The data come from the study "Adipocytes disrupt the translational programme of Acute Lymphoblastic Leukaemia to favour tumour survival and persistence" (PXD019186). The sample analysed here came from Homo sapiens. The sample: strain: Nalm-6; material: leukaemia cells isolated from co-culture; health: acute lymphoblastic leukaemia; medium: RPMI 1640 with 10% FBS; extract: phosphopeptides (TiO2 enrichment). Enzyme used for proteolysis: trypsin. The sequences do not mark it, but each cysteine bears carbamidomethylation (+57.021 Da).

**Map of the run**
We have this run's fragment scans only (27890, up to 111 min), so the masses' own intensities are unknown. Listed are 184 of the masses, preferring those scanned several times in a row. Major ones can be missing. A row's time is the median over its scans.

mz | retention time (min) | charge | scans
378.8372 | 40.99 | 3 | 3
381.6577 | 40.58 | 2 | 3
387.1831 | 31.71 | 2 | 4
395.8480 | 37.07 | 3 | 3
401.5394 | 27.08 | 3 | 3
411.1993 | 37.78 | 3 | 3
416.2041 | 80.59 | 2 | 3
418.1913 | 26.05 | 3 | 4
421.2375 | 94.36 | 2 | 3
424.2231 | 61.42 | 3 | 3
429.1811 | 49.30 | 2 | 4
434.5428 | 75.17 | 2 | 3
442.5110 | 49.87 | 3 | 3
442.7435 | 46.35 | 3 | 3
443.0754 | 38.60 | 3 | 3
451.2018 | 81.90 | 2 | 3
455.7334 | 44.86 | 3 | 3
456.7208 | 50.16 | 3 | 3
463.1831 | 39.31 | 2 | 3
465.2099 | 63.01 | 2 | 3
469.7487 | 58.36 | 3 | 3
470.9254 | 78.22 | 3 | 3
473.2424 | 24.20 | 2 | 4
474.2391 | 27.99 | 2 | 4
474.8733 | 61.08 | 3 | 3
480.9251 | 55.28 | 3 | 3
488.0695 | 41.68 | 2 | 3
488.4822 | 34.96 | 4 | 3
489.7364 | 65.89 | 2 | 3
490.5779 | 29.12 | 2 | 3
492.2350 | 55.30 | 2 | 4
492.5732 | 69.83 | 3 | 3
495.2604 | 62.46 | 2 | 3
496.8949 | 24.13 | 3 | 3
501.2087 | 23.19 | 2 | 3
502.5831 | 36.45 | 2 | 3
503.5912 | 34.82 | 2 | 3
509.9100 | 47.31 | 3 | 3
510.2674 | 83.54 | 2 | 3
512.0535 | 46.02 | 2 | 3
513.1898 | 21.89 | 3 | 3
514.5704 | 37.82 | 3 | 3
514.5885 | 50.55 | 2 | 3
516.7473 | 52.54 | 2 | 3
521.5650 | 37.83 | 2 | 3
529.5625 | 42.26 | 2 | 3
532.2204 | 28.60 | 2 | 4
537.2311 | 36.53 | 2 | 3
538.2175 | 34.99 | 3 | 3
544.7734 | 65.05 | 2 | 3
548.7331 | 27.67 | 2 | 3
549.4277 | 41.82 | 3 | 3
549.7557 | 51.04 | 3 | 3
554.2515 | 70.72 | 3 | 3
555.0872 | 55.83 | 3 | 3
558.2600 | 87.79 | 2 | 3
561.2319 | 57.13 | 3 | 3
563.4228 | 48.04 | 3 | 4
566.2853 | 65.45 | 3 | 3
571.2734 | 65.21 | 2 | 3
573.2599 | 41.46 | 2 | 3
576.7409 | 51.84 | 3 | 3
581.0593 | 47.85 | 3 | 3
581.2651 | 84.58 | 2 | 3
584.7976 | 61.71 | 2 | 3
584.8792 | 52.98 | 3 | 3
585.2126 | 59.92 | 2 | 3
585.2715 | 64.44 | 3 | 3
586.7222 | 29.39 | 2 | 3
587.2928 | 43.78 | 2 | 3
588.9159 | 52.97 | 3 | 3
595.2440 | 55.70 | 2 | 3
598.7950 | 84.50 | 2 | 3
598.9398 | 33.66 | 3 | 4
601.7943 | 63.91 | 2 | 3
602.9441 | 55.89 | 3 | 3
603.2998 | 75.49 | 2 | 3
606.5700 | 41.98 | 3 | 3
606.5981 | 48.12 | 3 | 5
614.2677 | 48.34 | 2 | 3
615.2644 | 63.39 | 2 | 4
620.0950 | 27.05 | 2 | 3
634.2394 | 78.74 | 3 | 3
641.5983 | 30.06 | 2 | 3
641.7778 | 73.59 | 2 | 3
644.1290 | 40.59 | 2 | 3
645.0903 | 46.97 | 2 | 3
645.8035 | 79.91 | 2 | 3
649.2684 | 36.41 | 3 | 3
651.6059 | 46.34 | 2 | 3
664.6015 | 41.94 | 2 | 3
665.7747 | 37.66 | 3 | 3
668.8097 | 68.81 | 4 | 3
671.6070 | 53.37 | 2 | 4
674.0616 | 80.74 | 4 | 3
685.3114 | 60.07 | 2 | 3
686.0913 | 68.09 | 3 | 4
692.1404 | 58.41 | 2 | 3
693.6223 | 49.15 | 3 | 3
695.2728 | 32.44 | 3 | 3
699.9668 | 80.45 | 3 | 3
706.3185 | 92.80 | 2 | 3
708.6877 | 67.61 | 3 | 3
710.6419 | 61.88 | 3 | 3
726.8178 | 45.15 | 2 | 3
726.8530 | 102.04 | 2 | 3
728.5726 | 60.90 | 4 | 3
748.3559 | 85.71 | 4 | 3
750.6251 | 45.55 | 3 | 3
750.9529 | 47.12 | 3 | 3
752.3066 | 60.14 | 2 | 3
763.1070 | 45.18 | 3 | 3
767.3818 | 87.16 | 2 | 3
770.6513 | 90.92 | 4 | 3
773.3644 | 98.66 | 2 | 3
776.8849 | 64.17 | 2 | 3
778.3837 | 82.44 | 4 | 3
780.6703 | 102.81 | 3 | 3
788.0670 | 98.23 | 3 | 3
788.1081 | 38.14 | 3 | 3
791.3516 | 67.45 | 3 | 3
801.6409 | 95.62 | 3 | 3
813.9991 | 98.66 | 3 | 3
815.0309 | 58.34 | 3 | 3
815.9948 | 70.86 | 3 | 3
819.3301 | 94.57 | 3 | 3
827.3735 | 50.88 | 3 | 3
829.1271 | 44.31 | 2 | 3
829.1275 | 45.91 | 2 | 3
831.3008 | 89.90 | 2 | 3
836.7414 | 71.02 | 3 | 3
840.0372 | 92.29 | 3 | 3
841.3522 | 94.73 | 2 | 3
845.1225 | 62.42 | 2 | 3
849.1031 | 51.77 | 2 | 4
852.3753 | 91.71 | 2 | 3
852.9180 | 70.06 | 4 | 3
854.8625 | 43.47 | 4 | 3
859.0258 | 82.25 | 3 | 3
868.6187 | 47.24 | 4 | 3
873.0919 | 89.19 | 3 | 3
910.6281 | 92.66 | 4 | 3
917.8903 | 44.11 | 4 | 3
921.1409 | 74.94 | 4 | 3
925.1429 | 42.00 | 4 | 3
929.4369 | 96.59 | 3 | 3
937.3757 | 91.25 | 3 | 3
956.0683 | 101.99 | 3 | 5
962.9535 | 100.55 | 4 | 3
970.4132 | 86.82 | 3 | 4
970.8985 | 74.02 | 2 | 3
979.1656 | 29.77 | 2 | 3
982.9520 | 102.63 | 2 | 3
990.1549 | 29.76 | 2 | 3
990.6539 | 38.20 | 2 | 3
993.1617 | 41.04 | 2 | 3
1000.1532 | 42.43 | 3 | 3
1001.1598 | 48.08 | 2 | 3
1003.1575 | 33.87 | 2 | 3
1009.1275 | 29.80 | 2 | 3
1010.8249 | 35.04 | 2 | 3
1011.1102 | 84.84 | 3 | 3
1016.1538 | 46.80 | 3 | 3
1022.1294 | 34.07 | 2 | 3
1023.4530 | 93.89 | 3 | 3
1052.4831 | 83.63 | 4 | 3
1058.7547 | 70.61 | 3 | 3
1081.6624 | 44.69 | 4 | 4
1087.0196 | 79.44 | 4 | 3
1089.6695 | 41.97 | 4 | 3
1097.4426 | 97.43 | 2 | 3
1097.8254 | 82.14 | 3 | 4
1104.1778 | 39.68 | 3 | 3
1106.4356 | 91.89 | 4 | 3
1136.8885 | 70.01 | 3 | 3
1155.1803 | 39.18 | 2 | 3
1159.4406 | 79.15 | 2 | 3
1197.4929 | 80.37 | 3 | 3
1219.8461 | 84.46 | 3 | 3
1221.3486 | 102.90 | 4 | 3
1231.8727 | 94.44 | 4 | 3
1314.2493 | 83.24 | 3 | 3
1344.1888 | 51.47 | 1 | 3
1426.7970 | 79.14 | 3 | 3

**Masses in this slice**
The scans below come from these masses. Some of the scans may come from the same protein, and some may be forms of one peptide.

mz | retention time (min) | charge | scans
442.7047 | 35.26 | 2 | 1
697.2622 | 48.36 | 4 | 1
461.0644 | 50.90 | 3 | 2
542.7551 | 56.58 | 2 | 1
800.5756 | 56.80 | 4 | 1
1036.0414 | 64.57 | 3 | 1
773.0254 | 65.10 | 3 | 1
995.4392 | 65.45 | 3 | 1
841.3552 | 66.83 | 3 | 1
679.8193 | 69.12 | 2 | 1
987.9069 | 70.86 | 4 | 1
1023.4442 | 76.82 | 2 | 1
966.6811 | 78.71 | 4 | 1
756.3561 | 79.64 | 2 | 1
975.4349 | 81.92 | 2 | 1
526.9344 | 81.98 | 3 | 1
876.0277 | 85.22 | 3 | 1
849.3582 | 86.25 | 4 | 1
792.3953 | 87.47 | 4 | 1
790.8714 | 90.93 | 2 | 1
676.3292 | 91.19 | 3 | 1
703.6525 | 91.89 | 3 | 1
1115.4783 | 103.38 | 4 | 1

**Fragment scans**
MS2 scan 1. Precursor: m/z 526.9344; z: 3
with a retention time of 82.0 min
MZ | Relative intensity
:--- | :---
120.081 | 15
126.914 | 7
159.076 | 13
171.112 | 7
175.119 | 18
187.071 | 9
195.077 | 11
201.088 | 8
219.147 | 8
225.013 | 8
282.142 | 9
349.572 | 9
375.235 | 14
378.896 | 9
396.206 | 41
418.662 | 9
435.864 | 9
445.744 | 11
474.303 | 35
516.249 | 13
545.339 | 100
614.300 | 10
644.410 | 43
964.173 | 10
Assignments: y1 (175.119); y3 (375.235); y4 (474.303); y5 (545.339); y6 (644.410); b3-NH3 (282.142); internal-GL (171.112); internal-AE (201.088)
Best match: QGLAETAS[Phospho]PVAVSLR 80%; else QGLAET[Phospho]ASPVAVSLR 10%

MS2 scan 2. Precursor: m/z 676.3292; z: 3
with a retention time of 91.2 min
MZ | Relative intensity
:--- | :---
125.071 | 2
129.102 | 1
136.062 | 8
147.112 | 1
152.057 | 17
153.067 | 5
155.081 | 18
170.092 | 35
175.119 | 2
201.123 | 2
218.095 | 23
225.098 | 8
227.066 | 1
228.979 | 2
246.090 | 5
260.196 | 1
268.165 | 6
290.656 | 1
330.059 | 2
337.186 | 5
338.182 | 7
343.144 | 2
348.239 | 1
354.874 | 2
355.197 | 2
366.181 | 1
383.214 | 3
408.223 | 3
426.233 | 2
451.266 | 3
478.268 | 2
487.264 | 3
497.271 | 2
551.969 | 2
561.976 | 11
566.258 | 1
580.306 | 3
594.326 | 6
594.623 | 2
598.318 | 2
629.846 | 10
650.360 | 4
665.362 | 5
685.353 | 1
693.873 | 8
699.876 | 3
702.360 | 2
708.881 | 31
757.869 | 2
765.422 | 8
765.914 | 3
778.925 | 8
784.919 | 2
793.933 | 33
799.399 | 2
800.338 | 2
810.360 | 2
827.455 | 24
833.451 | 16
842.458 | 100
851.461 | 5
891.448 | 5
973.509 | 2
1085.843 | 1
Assignments: y1 (175.119); y7 (800.338); y15^2 (757.869); y18^2 (891.448); b2 (246.090); b3 (343.144); y7-H3PO4 (702.360); y8-H3PO4^2 (408.223); y10-H3PO4 (973.509); y12-H3PO4^2 (594.326); y13-H3PO4^2 (629.846); y14-H3PO4^2 (665.362); y15-H3PO4^2 (708.881); y16-H3PO4^2 (765.422); y17-H3PO4^2 (793.933); y18-H3PO4^2 (842.458); a2 (218.095); internal-PG (155.081); internal-LS (201.123); internal-PGL (268.165); internal-PGLS (355.197); internal-PGLSA (426.233); internal-PGLSAA (497.271)
Best match: NMPGLSAATLASLGGT[Phospho]SSRR 45%; else NMPGLSAATLASLGGTS[Phospho]SRR 25%; else NMPGLSAATLASLGGTSS[Phospho]RR 25%

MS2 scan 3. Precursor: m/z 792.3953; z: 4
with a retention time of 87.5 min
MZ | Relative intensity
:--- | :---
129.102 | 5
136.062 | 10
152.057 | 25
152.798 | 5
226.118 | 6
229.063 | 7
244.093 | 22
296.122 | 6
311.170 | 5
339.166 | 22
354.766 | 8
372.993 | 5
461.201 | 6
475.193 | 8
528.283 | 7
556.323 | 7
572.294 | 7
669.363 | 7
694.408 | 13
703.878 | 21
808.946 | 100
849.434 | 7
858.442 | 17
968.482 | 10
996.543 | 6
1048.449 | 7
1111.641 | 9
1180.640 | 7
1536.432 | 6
Assignments: y9 (1111.641); y9^2 (556.323); y11^2 (669.363); y14^3 (572.294); b2 (244.093); y1-H2O (129.102); y12-H3PO4^2 (703.878); y14-H3PO4^2 (808.946); y14-NH3^2 (849.434); b3-H2O (339.166); internal-QP (226.118)
Best match: ENLQPQSSGVQGQVPIS[Phospho]PEPLQRPEMLK 60%

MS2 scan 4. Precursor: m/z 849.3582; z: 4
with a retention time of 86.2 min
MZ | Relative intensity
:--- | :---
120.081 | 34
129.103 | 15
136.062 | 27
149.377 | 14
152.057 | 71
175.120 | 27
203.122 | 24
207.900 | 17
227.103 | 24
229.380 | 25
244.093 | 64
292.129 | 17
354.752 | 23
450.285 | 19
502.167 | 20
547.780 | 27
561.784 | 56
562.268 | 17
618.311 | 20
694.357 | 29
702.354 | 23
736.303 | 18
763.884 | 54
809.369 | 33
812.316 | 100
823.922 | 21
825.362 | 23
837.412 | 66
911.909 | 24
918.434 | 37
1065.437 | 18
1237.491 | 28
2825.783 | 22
Assignments: y1 (175.120); y3 (450.285); y5 (694.357); y6 (809.369); b2 (244.093); b9^2 (561.784); b10^2 (618.311); b12^2 (763.884); b13^2 (837.412); y10-H3PO4 (1237.491); y13-H3PO4^2 (812.316); internal-PE (227.103); internal-YQ (292.129); immonium F (120.081)
Best match: DQLKEEEIHIYQFPECDS[Phospho]DEDEDFKR 90%

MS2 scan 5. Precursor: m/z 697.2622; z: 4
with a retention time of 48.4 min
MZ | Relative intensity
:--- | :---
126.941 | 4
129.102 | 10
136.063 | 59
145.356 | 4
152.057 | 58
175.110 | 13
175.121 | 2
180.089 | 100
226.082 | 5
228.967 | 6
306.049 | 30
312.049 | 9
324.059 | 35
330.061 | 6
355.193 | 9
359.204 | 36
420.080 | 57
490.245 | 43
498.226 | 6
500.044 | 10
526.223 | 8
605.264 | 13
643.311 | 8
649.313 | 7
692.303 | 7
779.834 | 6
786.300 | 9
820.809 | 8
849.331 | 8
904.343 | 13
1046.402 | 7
Assignments: y1 (175.121); y3 (359.204); y4 (490.245); y5 (605.264); y6 (692.303); b5 (526.223); b11 (1046.402); b16^2 (786.300); b17-H3PO4^2 (820.809); b18-H3PO4^2 (849.331)
Best match: SSDVHSSGSSDAHMDAS[Phospho]GPSDSDMPSR 35%; else SSDVHSSGSSDAHMDASGPS[Phospho]DSDMPSR 15%; else SSDVHSSGS[Phospho]SDAHMDASGPSDSDMPSR 5%; else SSDVHSSGSS[Phospho]DAHMDASGPSDSDMPSR 5%

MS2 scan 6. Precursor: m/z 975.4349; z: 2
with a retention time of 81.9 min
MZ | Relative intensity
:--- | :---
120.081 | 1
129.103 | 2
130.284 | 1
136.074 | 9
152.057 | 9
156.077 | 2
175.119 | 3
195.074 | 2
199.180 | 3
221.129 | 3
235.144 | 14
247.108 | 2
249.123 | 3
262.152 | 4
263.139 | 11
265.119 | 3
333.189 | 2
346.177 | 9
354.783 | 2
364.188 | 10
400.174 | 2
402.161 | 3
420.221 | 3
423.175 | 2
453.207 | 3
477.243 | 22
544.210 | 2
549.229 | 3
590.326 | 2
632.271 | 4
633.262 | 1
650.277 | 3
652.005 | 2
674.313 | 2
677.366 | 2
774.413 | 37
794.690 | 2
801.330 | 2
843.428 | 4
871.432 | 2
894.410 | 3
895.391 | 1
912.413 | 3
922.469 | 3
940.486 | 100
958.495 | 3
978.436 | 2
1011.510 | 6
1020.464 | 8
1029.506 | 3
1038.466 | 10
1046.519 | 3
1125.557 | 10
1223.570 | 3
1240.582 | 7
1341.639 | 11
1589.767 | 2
Assignments: y1 (175.119); y2 (262.152); y3 (333.189); y4 (420.221); y5 (477.243); y6 (590.326); y7 (677.366); y8 (774.413); y10 (1038.466); b2 (263.139); b3 (364.188); b8 (912.413); y9-H3PO4 (843.428); y10-H3PO4 (940.486); y14-H3PO4 (1341.639); y16-H3PO4 (1589.767); b3-H2O (346.177); b8-H2O (894.410); b8-NH3 (895.391); a2 (235.144); internal-TF-CO (221.129); internal-YT-H2O (247.108); internal-TF (249.123); internal-YT (265.119); internal-TDNA (402.161); immonium F (120.081); immonium Y (136.074)
Best match: VYTFTDNAPS[Phospho]PSIGSASR 99%

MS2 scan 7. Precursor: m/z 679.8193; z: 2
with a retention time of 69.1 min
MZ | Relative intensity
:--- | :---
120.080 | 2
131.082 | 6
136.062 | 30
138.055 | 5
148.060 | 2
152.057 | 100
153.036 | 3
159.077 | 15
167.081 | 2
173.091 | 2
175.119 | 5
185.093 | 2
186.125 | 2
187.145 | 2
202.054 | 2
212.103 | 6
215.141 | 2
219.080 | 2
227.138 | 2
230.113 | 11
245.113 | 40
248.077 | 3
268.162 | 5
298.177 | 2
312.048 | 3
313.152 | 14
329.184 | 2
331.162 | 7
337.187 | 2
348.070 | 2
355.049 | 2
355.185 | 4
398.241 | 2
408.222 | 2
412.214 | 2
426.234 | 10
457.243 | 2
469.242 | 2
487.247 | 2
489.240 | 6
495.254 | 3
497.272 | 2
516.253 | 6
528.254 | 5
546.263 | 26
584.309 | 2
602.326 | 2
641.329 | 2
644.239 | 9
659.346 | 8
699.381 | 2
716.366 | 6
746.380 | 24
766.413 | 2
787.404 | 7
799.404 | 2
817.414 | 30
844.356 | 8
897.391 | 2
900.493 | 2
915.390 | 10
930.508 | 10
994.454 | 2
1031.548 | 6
Assignments: y1 (175.119); y6 (644.239); y8 (844.356); y9 (915.390); b2 (159.077); b3 (230.113); b4 (331.162); y5-H3PO4 (489.240); y6-H3PO4 (546.263); y7-H3PO4 (659.346); y8-H3PO4 (746.380); y9-H3PO4 (817.414); y9-H2O (897.391); y10-H3PO4 (930.508); y11-H3PO4 (1031.548); b3-H2O (212.103); b4-H2O (313.152); b5-H2O (426.234); b6-H2O (497.272); b7-H2O (584.309); a2 (131.082); internal-AT (173.091); internal-TL-CO (187.145); internal-TL (215.141); internal-ASLG (329.184)
Best match: SAATLASLGGTSS[Phospho]R 45%; else SAATLASLGGTS[Phospho]SR 35%; else SAATLASLGGT[Phospho]SSR 20%

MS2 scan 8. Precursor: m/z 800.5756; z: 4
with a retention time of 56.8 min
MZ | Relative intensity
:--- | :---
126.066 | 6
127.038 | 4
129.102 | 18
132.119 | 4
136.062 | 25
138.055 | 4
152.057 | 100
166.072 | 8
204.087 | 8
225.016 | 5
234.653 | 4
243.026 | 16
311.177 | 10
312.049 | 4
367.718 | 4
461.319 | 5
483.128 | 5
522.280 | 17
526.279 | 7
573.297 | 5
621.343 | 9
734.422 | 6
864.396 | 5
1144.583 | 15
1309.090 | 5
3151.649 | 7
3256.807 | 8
Assignments: b4 (522.280); b5 (621.343); b5^2 (311.177); b6 (734.422); b6^2 (367.718); b9^2 (526.279); y1-H2O (129.102)
Best match: KQQHVISTEEGDMMETNS[Phospho]TDDEKS[Phospho]TAK 10%; else KQQHVISTEEGDMMET[Phospho]NSTDDEKS[Phospho]TAK 5%; else KQQHVISTEEGDMMETNST[Phospho]DDEKS[Phospho]TAK 5%; else KQQHVISTEEGDMMETNSTDDEKS[Phospho]T[Phospho]AK 5%

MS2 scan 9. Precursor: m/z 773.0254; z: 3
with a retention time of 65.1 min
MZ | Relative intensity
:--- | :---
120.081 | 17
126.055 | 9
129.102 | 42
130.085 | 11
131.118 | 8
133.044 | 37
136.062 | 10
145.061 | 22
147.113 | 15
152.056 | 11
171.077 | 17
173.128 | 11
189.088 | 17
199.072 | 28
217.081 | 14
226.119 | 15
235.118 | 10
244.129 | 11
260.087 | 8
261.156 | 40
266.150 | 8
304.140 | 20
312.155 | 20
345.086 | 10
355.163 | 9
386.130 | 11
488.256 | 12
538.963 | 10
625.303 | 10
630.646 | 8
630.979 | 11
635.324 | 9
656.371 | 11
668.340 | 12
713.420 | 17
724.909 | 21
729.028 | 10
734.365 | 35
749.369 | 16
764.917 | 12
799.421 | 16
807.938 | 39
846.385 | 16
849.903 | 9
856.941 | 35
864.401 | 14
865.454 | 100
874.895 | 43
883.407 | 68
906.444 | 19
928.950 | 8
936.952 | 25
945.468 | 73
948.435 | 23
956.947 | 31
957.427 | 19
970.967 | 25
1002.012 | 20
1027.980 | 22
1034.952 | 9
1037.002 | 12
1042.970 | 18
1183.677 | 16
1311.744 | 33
Assignments: y1 (147.113); y2 (261.156); y6 (713.420); y10 (1183.677); y11 (1311.744); y11^2 (656.371); y12^2 (724.909); b2 (217.081); y1-H2O (129.102); y1-NH3 (130.085); y2-NH3 (244.129); y13-NH3^2 (764.917); y14-H3PO4^2 (807.938); y15-H3PO4^2 (865.454); y16-H3PO4^2 (945.468); y17-H3PO4^2 (1002.012); b2-H2O (199.072); b3-H2O (312.155); b18-H3PO4^2 (1037.002); a2 (189.088); internal-PH (235.118); immonium C(cam) (133.044)
Best match: ESLCDS[Phospho]PHQNLSRPLLENK 99%

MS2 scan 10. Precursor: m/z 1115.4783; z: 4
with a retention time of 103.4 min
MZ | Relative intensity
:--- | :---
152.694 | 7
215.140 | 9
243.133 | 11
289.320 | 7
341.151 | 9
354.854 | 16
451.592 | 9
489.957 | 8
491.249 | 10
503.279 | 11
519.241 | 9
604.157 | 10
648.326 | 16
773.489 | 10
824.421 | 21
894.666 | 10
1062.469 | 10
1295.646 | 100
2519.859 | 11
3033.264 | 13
Assignments: y4 (503.279); y7 (824.421); y12 (1295.646); y12^2 (648.326); b2 (243.133); b4 (519.241); a2 (215.140); a4 (491.249)
Best match: LEFEPDS[Phospho]EDKISDCEEGLSN[Deamidated]VALECSEPSTSVSAYDQLK 20%; else LEFEPDSEDKISDCEEGLS[Phospho]NVALECSEPSTSVSAYDQLK isolated at M+1 10%; else LEFEPDSEDKIS[Phospho]DCEEGLSNVALECSEPSTSVSAYDQLK isolated at M+1 10%; else LEFEPDS[Phospho]EDKISDCEEGLSNVALECSEPSTSVSAYDQLK isolated at M+1 10%

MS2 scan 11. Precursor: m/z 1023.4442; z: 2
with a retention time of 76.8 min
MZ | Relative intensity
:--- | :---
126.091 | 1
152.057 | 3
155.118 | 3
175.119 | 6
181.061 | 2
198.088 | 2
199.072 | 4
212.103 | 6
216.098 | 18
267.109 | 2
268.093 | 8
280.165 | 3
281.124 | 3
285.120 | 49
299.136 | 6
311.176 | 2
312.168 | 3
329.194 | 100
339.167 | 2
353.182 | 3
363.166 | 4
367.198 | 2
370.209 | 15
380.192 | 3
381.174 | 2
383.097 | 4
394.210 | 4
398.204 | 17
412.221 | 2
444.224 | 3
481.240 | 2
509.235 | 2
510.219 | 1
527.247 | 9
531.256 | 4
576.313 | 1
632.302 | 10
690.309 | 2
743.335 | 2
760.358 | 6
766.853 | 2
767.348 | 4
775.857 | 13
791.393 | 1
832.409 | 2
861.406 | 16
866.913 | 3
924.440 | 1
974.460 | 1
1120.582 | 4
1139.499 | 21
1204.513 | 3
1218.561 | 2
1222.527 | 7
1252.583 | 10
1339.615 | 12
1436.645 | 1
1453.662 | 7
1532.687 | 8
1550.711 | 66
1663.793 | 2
Assignments: y1 (175.119); y3 (329.194); y4 (444.224); y5 (531.256); y6 (632.302); y7 (760.358); y8 (861.406); y10 (1139.499); y11 (1252.583); y12 (1339.615); y13 (1453.662); y14 (1550.711); y14^2 (775.857); y15 (1663.793); y15^2 (832.409); b2 (216.098); b3 (383.097); y3-NH3 (312.168); y7-NH3 (743.335); y14-H2O (1532.687); y14-H2O^2 (766.853); y14-NH3^2 (767.348); y16-H3PO4^2 (866.913); b2-H2O (198.088); b2-NH3 (199.072); b3-H3PO4 (285.120); b4-H3PO4 (398.204); b9-H3PO4 (924.440); prec-H3PO4^2 (974.460); internal-PN (212.103); internal-PNS-H2O (281.124); internal-PNS (299.136); internal-LPNS (412.221); internal-PNSLD (527.247); internal-PNSLDY (690.309)
Best match: SQS[Phospho]LPNSLDYTQTSDPGR 99%

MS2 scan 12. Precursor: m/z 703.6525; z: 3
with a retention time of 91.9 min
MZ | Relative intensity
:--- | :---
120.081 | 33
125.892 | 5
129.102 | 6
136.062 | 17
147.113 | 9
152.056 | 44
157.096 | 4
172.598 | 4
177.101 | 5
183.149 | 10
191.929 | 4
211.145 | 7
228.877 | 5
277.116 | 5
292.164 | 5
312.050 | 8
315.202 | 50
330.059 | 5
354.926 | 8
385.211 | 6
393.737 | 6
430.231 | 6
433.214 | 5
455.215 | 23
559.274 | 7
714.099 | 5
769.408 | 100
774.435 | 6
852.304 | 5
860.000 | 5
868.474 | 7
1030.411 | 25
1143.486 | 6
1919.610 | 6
Assignments: y1 (147.113); y3 (315.202); y4 (430.231); y5 (559.274); y7 (769.408); y7^2 (385.211); y8 (868.474); y1-H2O (129.102); b10-H3PO4 (1030.411); b11-H3PO4 (1143.486); internal-PI-CO (183.149); internal-PI (211.145); internal-FE (277.116); internal-PIED (455.215); immonium F (120.081)
Best match: GPKS[Phospho]DDDGFEIVPIEDPAK 90%

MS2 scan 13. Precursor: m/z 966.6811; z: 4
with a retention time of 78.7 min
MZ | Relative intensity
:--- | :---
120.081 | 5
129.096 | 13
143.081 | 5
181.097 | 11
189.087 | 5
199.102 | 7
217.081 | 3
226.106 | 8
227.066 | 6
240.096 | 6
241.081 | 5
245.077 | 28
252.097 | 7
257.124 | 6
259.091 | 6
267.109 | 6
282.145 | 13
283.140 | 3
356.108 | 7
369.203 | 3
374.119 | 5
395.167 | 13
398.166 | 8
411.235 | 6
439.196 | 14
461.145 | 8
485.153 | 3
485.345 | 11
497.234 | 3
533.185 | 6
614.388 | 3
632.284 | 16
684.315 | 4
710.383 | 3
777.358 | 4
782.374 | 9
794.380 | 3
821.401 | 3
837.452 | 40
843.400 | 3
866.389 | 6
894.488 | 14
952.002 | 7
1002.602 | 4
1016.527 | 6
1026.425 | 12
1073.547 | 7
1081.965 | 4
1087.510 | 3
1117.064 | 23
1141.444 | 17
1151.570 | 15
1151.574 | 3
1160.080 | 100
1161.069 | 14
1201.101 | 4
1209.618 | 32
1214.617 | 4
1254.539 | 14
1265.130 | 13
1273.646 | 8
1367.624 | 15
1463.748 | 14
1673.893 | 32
Assignments: y5 (632.284); y7 (866.389); y8 (1026.425); y9 (1141.444); y10 (1254.539); y11 (1367.624); y11^2 (684.315); y13^2 (782.374); b2 (189.087); b14^2 (777.358); immonium F (120.081)
Best match: STPTT[Phospho]PQGKPETTFLDQGCSSPVLIDCPHPNCNK 30%; else STPTTPQGKPETTFLDQGCSS[Phospho]PVLIDCPHPNCNK 30%; else STPTTPQGKPETTFLDQGCS[Phospho]SPVLIDCPHPNCNK 10%; else STPT[Phospho]TPQGKPETTFLDQGCSSPVLIDCPHPNCNK 5%

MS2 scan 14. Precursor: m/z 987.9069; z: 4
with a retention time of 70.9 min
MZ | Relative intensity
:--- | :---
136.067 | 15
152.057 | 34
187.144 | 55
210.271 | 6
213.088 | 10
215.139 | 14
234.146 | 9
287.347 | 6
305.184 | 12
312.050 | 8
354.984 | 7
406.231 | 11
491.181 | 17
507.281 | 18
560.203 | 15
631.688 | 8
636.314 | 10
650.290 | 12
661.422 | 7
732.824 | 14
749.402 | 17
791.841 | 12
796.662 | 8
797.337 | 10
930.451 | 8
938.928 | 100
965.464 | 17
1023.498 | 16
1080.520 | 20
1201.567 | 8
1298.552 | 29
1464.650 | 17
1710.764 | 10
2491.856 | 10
Assignments: y2 (234.146); y3 (305.184); y4 (406.231); y5 (507.281); y6 (636.314); y7 (749.402); y9 (965.464); y10 (1080.520); b2 (215.139); b9 (1023.498); b14^2 (791.841); b15 (1710.764); y14-H3PO4 (1464.650); y14-H3PO4^2 (732.824); a2 (187.144); internal-PD (213.088); internal-PDYD (491.181)
Best match: TINNQHSVESQDNDQPDYDSVAS[Phospho]DEDTDLETTASK 85%

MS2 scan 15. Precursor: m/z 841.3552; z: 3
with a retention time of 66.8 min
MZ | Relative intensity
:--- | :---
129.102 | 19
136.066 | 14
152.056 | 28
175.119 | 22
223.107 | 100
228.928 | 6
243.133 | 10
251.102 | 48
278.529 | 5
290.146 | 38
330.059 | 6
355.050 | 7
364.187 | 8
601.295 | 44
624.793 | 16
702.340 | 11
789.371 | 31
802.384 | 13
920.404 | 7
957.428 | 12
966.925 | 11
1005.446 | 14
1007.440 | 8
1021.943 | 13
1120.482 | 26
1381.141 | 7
Assignments: y1 (175.119); y2 (290.146); y5 (601.295); y6 (702.340); y7 (789.371); y9 (1005.446); y10 (1120.482); y11^2 (624.793); y14^2 (802.384); b2 (251.102); b3 (364.187); a2 (223.107); internal-LE (243.133)
Best match: SYLEGS[Phospho]SDNQLKDSESTPVDDR 55%; else SYLEGSS[Phospho]DNQLKDSESTPVDDR 40%

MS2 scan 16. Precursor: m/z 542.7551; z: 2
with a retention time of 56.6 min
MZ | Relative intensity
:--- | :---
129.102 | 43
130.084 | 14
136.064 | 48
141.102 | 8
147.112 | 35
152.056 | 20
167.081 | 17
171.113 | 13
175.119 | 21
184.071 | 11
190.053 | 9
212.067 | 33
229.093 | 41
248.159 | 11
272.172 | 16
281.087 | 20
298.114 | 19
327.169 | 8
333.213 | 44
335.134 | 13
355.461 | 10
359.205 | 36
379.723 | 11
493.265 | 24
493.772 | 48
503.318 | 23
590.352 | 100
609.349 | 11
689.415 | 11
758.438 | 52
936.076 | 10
Assignments: y1 (147.112); y3 (333.213); y5 (503.318); y6 (590.352); y7 (689.415); b2 (229.093); y1-H2O (129.102); y1-NH3 (130.084); y8-H3PO4 (758.438); y8-H3PO4^2 (379.723); b2-NH3 (212.067); b3-H3PO4 (298.114); prec-H3PO4^2 (493.772); internal-GL (171.113)
Best match: NNS[Phospho]VSGLSVK 99%

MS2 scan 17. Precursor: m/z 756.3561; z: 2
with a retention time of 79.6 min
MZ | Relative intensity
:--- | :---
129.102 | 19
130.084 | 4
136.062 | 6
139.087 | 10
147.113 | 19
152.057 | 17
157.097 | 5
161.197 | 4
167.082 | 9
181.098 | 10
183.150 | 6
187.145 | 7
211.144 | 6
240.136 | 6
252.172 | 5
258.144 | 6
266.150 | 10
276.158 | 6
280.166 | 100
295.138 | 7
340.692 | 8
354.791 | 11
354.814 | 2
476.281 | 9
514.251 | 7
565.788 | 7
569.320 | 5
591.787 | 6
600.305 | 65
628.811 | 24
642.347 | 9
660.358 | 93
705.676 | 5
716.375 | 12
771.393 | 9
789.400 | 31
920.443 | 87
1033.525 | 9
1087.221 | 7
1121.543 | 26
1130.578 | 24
Assignments: y1 (147.113); y2 (276.158); y6 (660.358); y7 (789.400); y8 (920.443); y9 (1033.525); y10 (1130.578); y10^2 (565.788); y1-H2O (129.102); y1-NH3 (130.084); y2-H2O (258.144); y6-H2O (642.347); y7-H2O (771.393); y11-H3PO4^2 (600.305); a2 (187.145); internal-PL-CO (183.150); internal-PL (211.144); internal-PSSIE (514.251)
Best match: ITS[Phospho]PLMEPSSIEK 95%

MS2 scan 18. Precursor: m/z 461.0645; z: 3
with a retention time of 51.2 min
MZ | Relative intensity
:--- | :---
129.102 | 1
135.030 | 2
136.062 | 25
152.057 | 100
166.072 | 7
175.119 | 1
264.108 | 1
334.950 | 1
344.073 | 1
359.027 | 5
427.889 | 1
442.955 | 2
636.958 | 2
Assignments: no ion series assigned
Best match: none found

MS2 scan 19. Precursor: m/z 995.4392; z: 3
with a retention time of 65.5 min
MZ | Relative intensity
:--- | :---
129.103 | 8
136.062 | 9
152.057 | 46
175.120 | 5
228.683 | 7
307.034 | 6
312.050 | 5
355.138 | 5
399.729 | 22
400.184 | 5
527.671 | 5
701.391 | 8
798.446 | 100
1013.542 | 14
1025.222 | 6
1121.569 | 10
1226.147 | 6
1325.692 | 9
Assignments: y1 (175.120); y7 (701.391); y8 (798.446); y8^2 (399.729); y10 (1013.542); y13 (1325.692); internal-PSQS (400.184)
Best match: TKDQPDGSSLS[Phospho]PAQS[Phospho]PSQSQPPAASSLR 25%; else TKDQPDGSS[Phospho]LSPAQS[Phospho]PSQSQPPAASSLR 5%; else TKDQPDGS[Phospho]SLSPAQS[Phospho]PSQSQPPAASSLR 5%; else TKDQPDGS[Phospho]SLS[Phospho]PAQSPSQSQPPAASSLR 5%

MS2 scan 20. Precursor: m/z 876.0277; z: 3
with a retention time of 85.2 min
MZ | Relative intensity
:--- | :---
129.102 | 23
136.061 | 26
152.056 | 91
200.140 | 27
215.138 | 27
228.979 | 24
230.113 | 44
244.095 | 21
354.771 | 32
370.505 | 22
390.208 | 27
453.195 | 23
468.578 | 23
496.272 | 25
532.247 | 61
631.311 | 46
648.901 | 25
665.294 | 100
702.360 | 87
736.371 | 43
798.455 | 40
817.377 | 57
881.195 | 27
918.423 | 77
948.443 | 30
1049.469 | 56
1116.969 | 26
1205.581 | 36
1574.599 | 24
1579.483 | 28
Assignments: y4 (532.247); y5 (631.311); y6 (702.360); y7 (817.377); y8 (918.423); y9 (1049.469); a2 (215.138)
Best match: ELVHY[Phospho]YEQTSDMMTDAVNENR isolated at M+1 35%; else ELVHYY[Phospho]EQTSDMMTDAVNENR isolated at M+1 35%; else ELVHYYEQTS[Phospho]DMMTDAVNENR isolated at M+1 15%; else ELVHYYEQT[Phospho]SDMMTDAVNENR isolated at M+1 5%

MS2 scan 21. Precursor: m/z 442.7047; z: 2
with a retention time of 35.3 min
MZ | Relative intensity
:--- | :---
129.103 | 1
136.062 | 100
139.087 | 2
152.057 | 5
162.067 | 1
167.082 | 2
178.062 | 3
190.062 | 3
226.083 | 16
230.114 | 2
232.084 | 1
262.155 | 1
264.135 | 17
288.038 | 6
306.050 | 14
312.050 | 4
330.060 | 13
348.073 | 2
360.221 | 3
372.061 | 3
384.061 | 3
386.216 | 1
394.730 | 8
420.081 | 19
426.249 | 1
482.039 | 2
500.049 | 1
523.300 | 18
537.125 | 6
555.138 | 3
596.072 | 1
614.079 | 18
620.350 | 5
Assignments: y4 (426.249); y5 (523.300); y5^2 (262.155); y6 (620.350); b2-H3PO4 (167.082); b3-H3PO4 (264.135)
Best match: PS[Phospho]PPPPGR 75%

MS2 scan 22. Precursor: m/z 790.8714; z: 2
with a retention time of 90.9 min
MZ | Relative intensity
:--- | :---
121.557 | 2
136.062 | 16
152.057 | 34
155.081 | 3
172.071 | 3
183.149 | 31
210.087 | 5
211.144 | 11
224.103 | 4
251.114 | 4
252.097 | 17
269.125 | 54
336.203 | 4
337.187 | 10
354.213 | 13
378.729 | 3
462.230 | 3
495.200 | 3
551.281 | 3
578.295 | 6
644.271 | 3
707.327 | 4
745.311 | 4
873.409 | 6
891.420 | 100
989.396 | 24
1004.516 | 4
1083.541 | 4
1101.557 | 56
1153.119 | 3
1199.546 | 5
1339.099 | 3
Assignments: y9 (989.396); y9^2 (495.200); y11 (1199.546); b2 (172.071); b3 (269.125); y6-H3PO4 (578.295); y7-H3PO4 (707.327); y9-H3PO4 (891.420); y10-H3PO4 (1004.516); y11-H3PO4 (1101.557); y11-H3PO4^2 (551.281); b3-H2O (251.114); b3-NH3 (252.097); b5-NH3 (462.230); internal-GP (155.081); internal-PL-CO (183.149); internal-PL (211.144)
Best match: NGPLPIPSEGSGFT[Phospho]K 55%; else NGPLPIPSEGS[Phospho]GFTK 40%

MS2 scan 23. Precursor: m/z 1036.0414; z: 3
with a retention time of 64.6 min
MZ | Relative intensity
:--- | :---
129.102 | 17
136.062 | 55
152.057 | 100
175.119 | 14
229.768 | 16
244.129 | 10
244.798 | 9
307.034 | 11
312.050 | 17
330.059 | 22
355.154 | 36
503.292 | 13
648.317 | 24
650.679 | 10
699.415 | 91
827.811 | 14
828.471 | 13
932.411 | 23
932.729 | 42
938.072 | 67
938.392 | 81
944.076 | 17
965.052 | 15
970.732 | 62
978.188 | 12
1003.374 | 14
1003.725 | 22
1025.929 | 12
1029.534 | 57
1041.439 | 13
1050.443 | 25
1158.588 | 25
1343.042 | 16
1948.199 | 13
Assignments: y1 (175.119); y4 (503.292); y6 (699.415); y7 (828.471); y9 (1029.534); y10 (1158.588); y11^2 (648.317); b2 (244.129); prec-H3PO4^3 (1003.374)
Best match: KDEETEES[Phospho]EY[Phospho]DS[Phospho]EHENSEPVTNIR 30%; else KDEET[Phospho]EES[Phospho]EY[Phospho]DSEHENSEPVTNIR 20%; else KDEET[Phospho]EES[Phospho]EYDS[Phospho]EHENSEPVTNIR 15%; else KDEET[Phospho]EESEY[Phospho]DS[Phospho]EHENSEPVTNIR 15%

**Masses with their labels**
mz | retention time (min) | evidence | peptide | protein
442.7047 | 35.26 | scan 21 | PS[Phospho]PPPPGR (uncertain) | SAAL1, if the peptide is right
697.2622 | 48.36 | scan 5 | SSDVHSSGSSDAHMDAS[Phospho]GPSDSDMPSR (only a guess) | U2SURP, if the peptide is right
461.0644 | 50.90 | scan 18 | unknown | -
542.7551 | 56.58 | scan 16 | NNS[Phospho]VSGLSVK | DDX20
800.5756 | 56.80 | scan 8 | KQQHVISTEEGDMMETNS[Phospho]TDDEKS[Phospho]TAK (only a guess) | SAP130, if the peptide is right
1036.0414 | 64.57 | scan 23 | KDEETEES[Phospho]EY[Phospho]DS[Phospho]EHENSEPVTNIR (site uncertain) | PCM1
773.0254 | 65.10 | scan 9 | ESLCDS[Phospho]PHQNLSRPLLENK | U2SURP
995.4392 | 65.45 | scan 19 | TKDQPDGSSLS[Phospho]PAQS[Phospho]PSQSQPPAASSLR (only a guess) | MPRIP, if the peptide is right
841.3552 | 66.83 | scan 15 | SYLEGS[Phospho]SDNQLKDSESTPVDDR (site uncertain) | DDX20
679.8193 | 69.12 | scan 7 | SAATLASLGGTSS[Phospho]R (site uncertain) | LRRFIP1
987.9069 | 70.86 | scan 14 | TINNQHSVESQDNDQPDYDSVAS[Phospho]DEDTDLETTASK | GIT2
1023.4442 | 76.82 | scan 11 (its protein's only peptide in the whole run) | SQS[Phospho]LPNSLDYTQTSDPGR | RMDN3 (rests on one peptide)
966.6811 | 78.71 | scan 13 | STPTT[Phospho]PQGKPETTFLDQGCSSPVLIDCPHPNCNK (only a guess) | ZNF608, if the peptide is right
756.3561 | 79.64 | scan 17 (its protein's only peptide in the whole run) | ITS[Phospho]PLMEPSSIEK | PSMA5 (rests on one peptide)
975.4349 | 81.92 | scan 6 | VYTFTDNAPS[Phospho]PSIGSASR | ZNF608
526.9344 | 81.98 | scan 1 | QGLAETAS[Phospho]PVAVSLR (site uncertain) | PCM1
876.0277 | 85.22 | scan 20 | ELVHY[Phospho]YEQTSDMMTDAVNENR isolated at M+1 (site uncertain) | PCM1
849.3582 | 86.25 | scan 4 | DQLKEEEIHIYQFPECDS[Phospho]DEDEDFKR | SEPTIN1
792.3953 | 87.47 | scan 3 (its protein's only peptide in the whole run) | ENLQPQSSGVQGQVPIS[Phospho]PEPLQRPEMLK (uncertain) | CUEDC2, if the peptide is right (rests on one peptide)
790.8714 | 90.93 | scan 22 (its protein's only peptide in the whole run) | NGPLPIPSEGSGFT[Phospho]K (site uncertain) | ECPAS (rests on one peptide)
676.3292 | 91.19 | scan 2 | NMPGLSAATLASLGGT[Phospho]SSRR (site uncertain) | LRRFIP1
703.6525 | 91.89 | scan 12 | GPKS[Phospho]DDDGFEIVPIEDPAK | FTSJ3
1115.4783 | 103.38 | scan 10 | LEFEPDS[Phospho]EDKISDCEEGLSN[Deamidated]VALECSEPSTSVSAYDQLK (only a guess) | ZNF608, if the peptide is right

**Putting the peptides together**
- Scans 1, 20 and 23: 3 peptides of Pericentriolar material 1 protein (PCM1, Q15154). These scans cover residues 505-549 and 854-868 of its 2024 residues.
- Scans 2 and 7: 2 peptides of Leucine-rich repeat flightless-interacting protein 1 (LRRFIP1, Q32MZ4). These scans cover residues 99-118 of its 808 residues.
- Scans 15 and 16: 2 peptides of Probable ATP-dependent RNA helicase DDX20 (DDX20, Q9UHI6). These scans cover residues 498-507 and 672-693 of its 824 residues.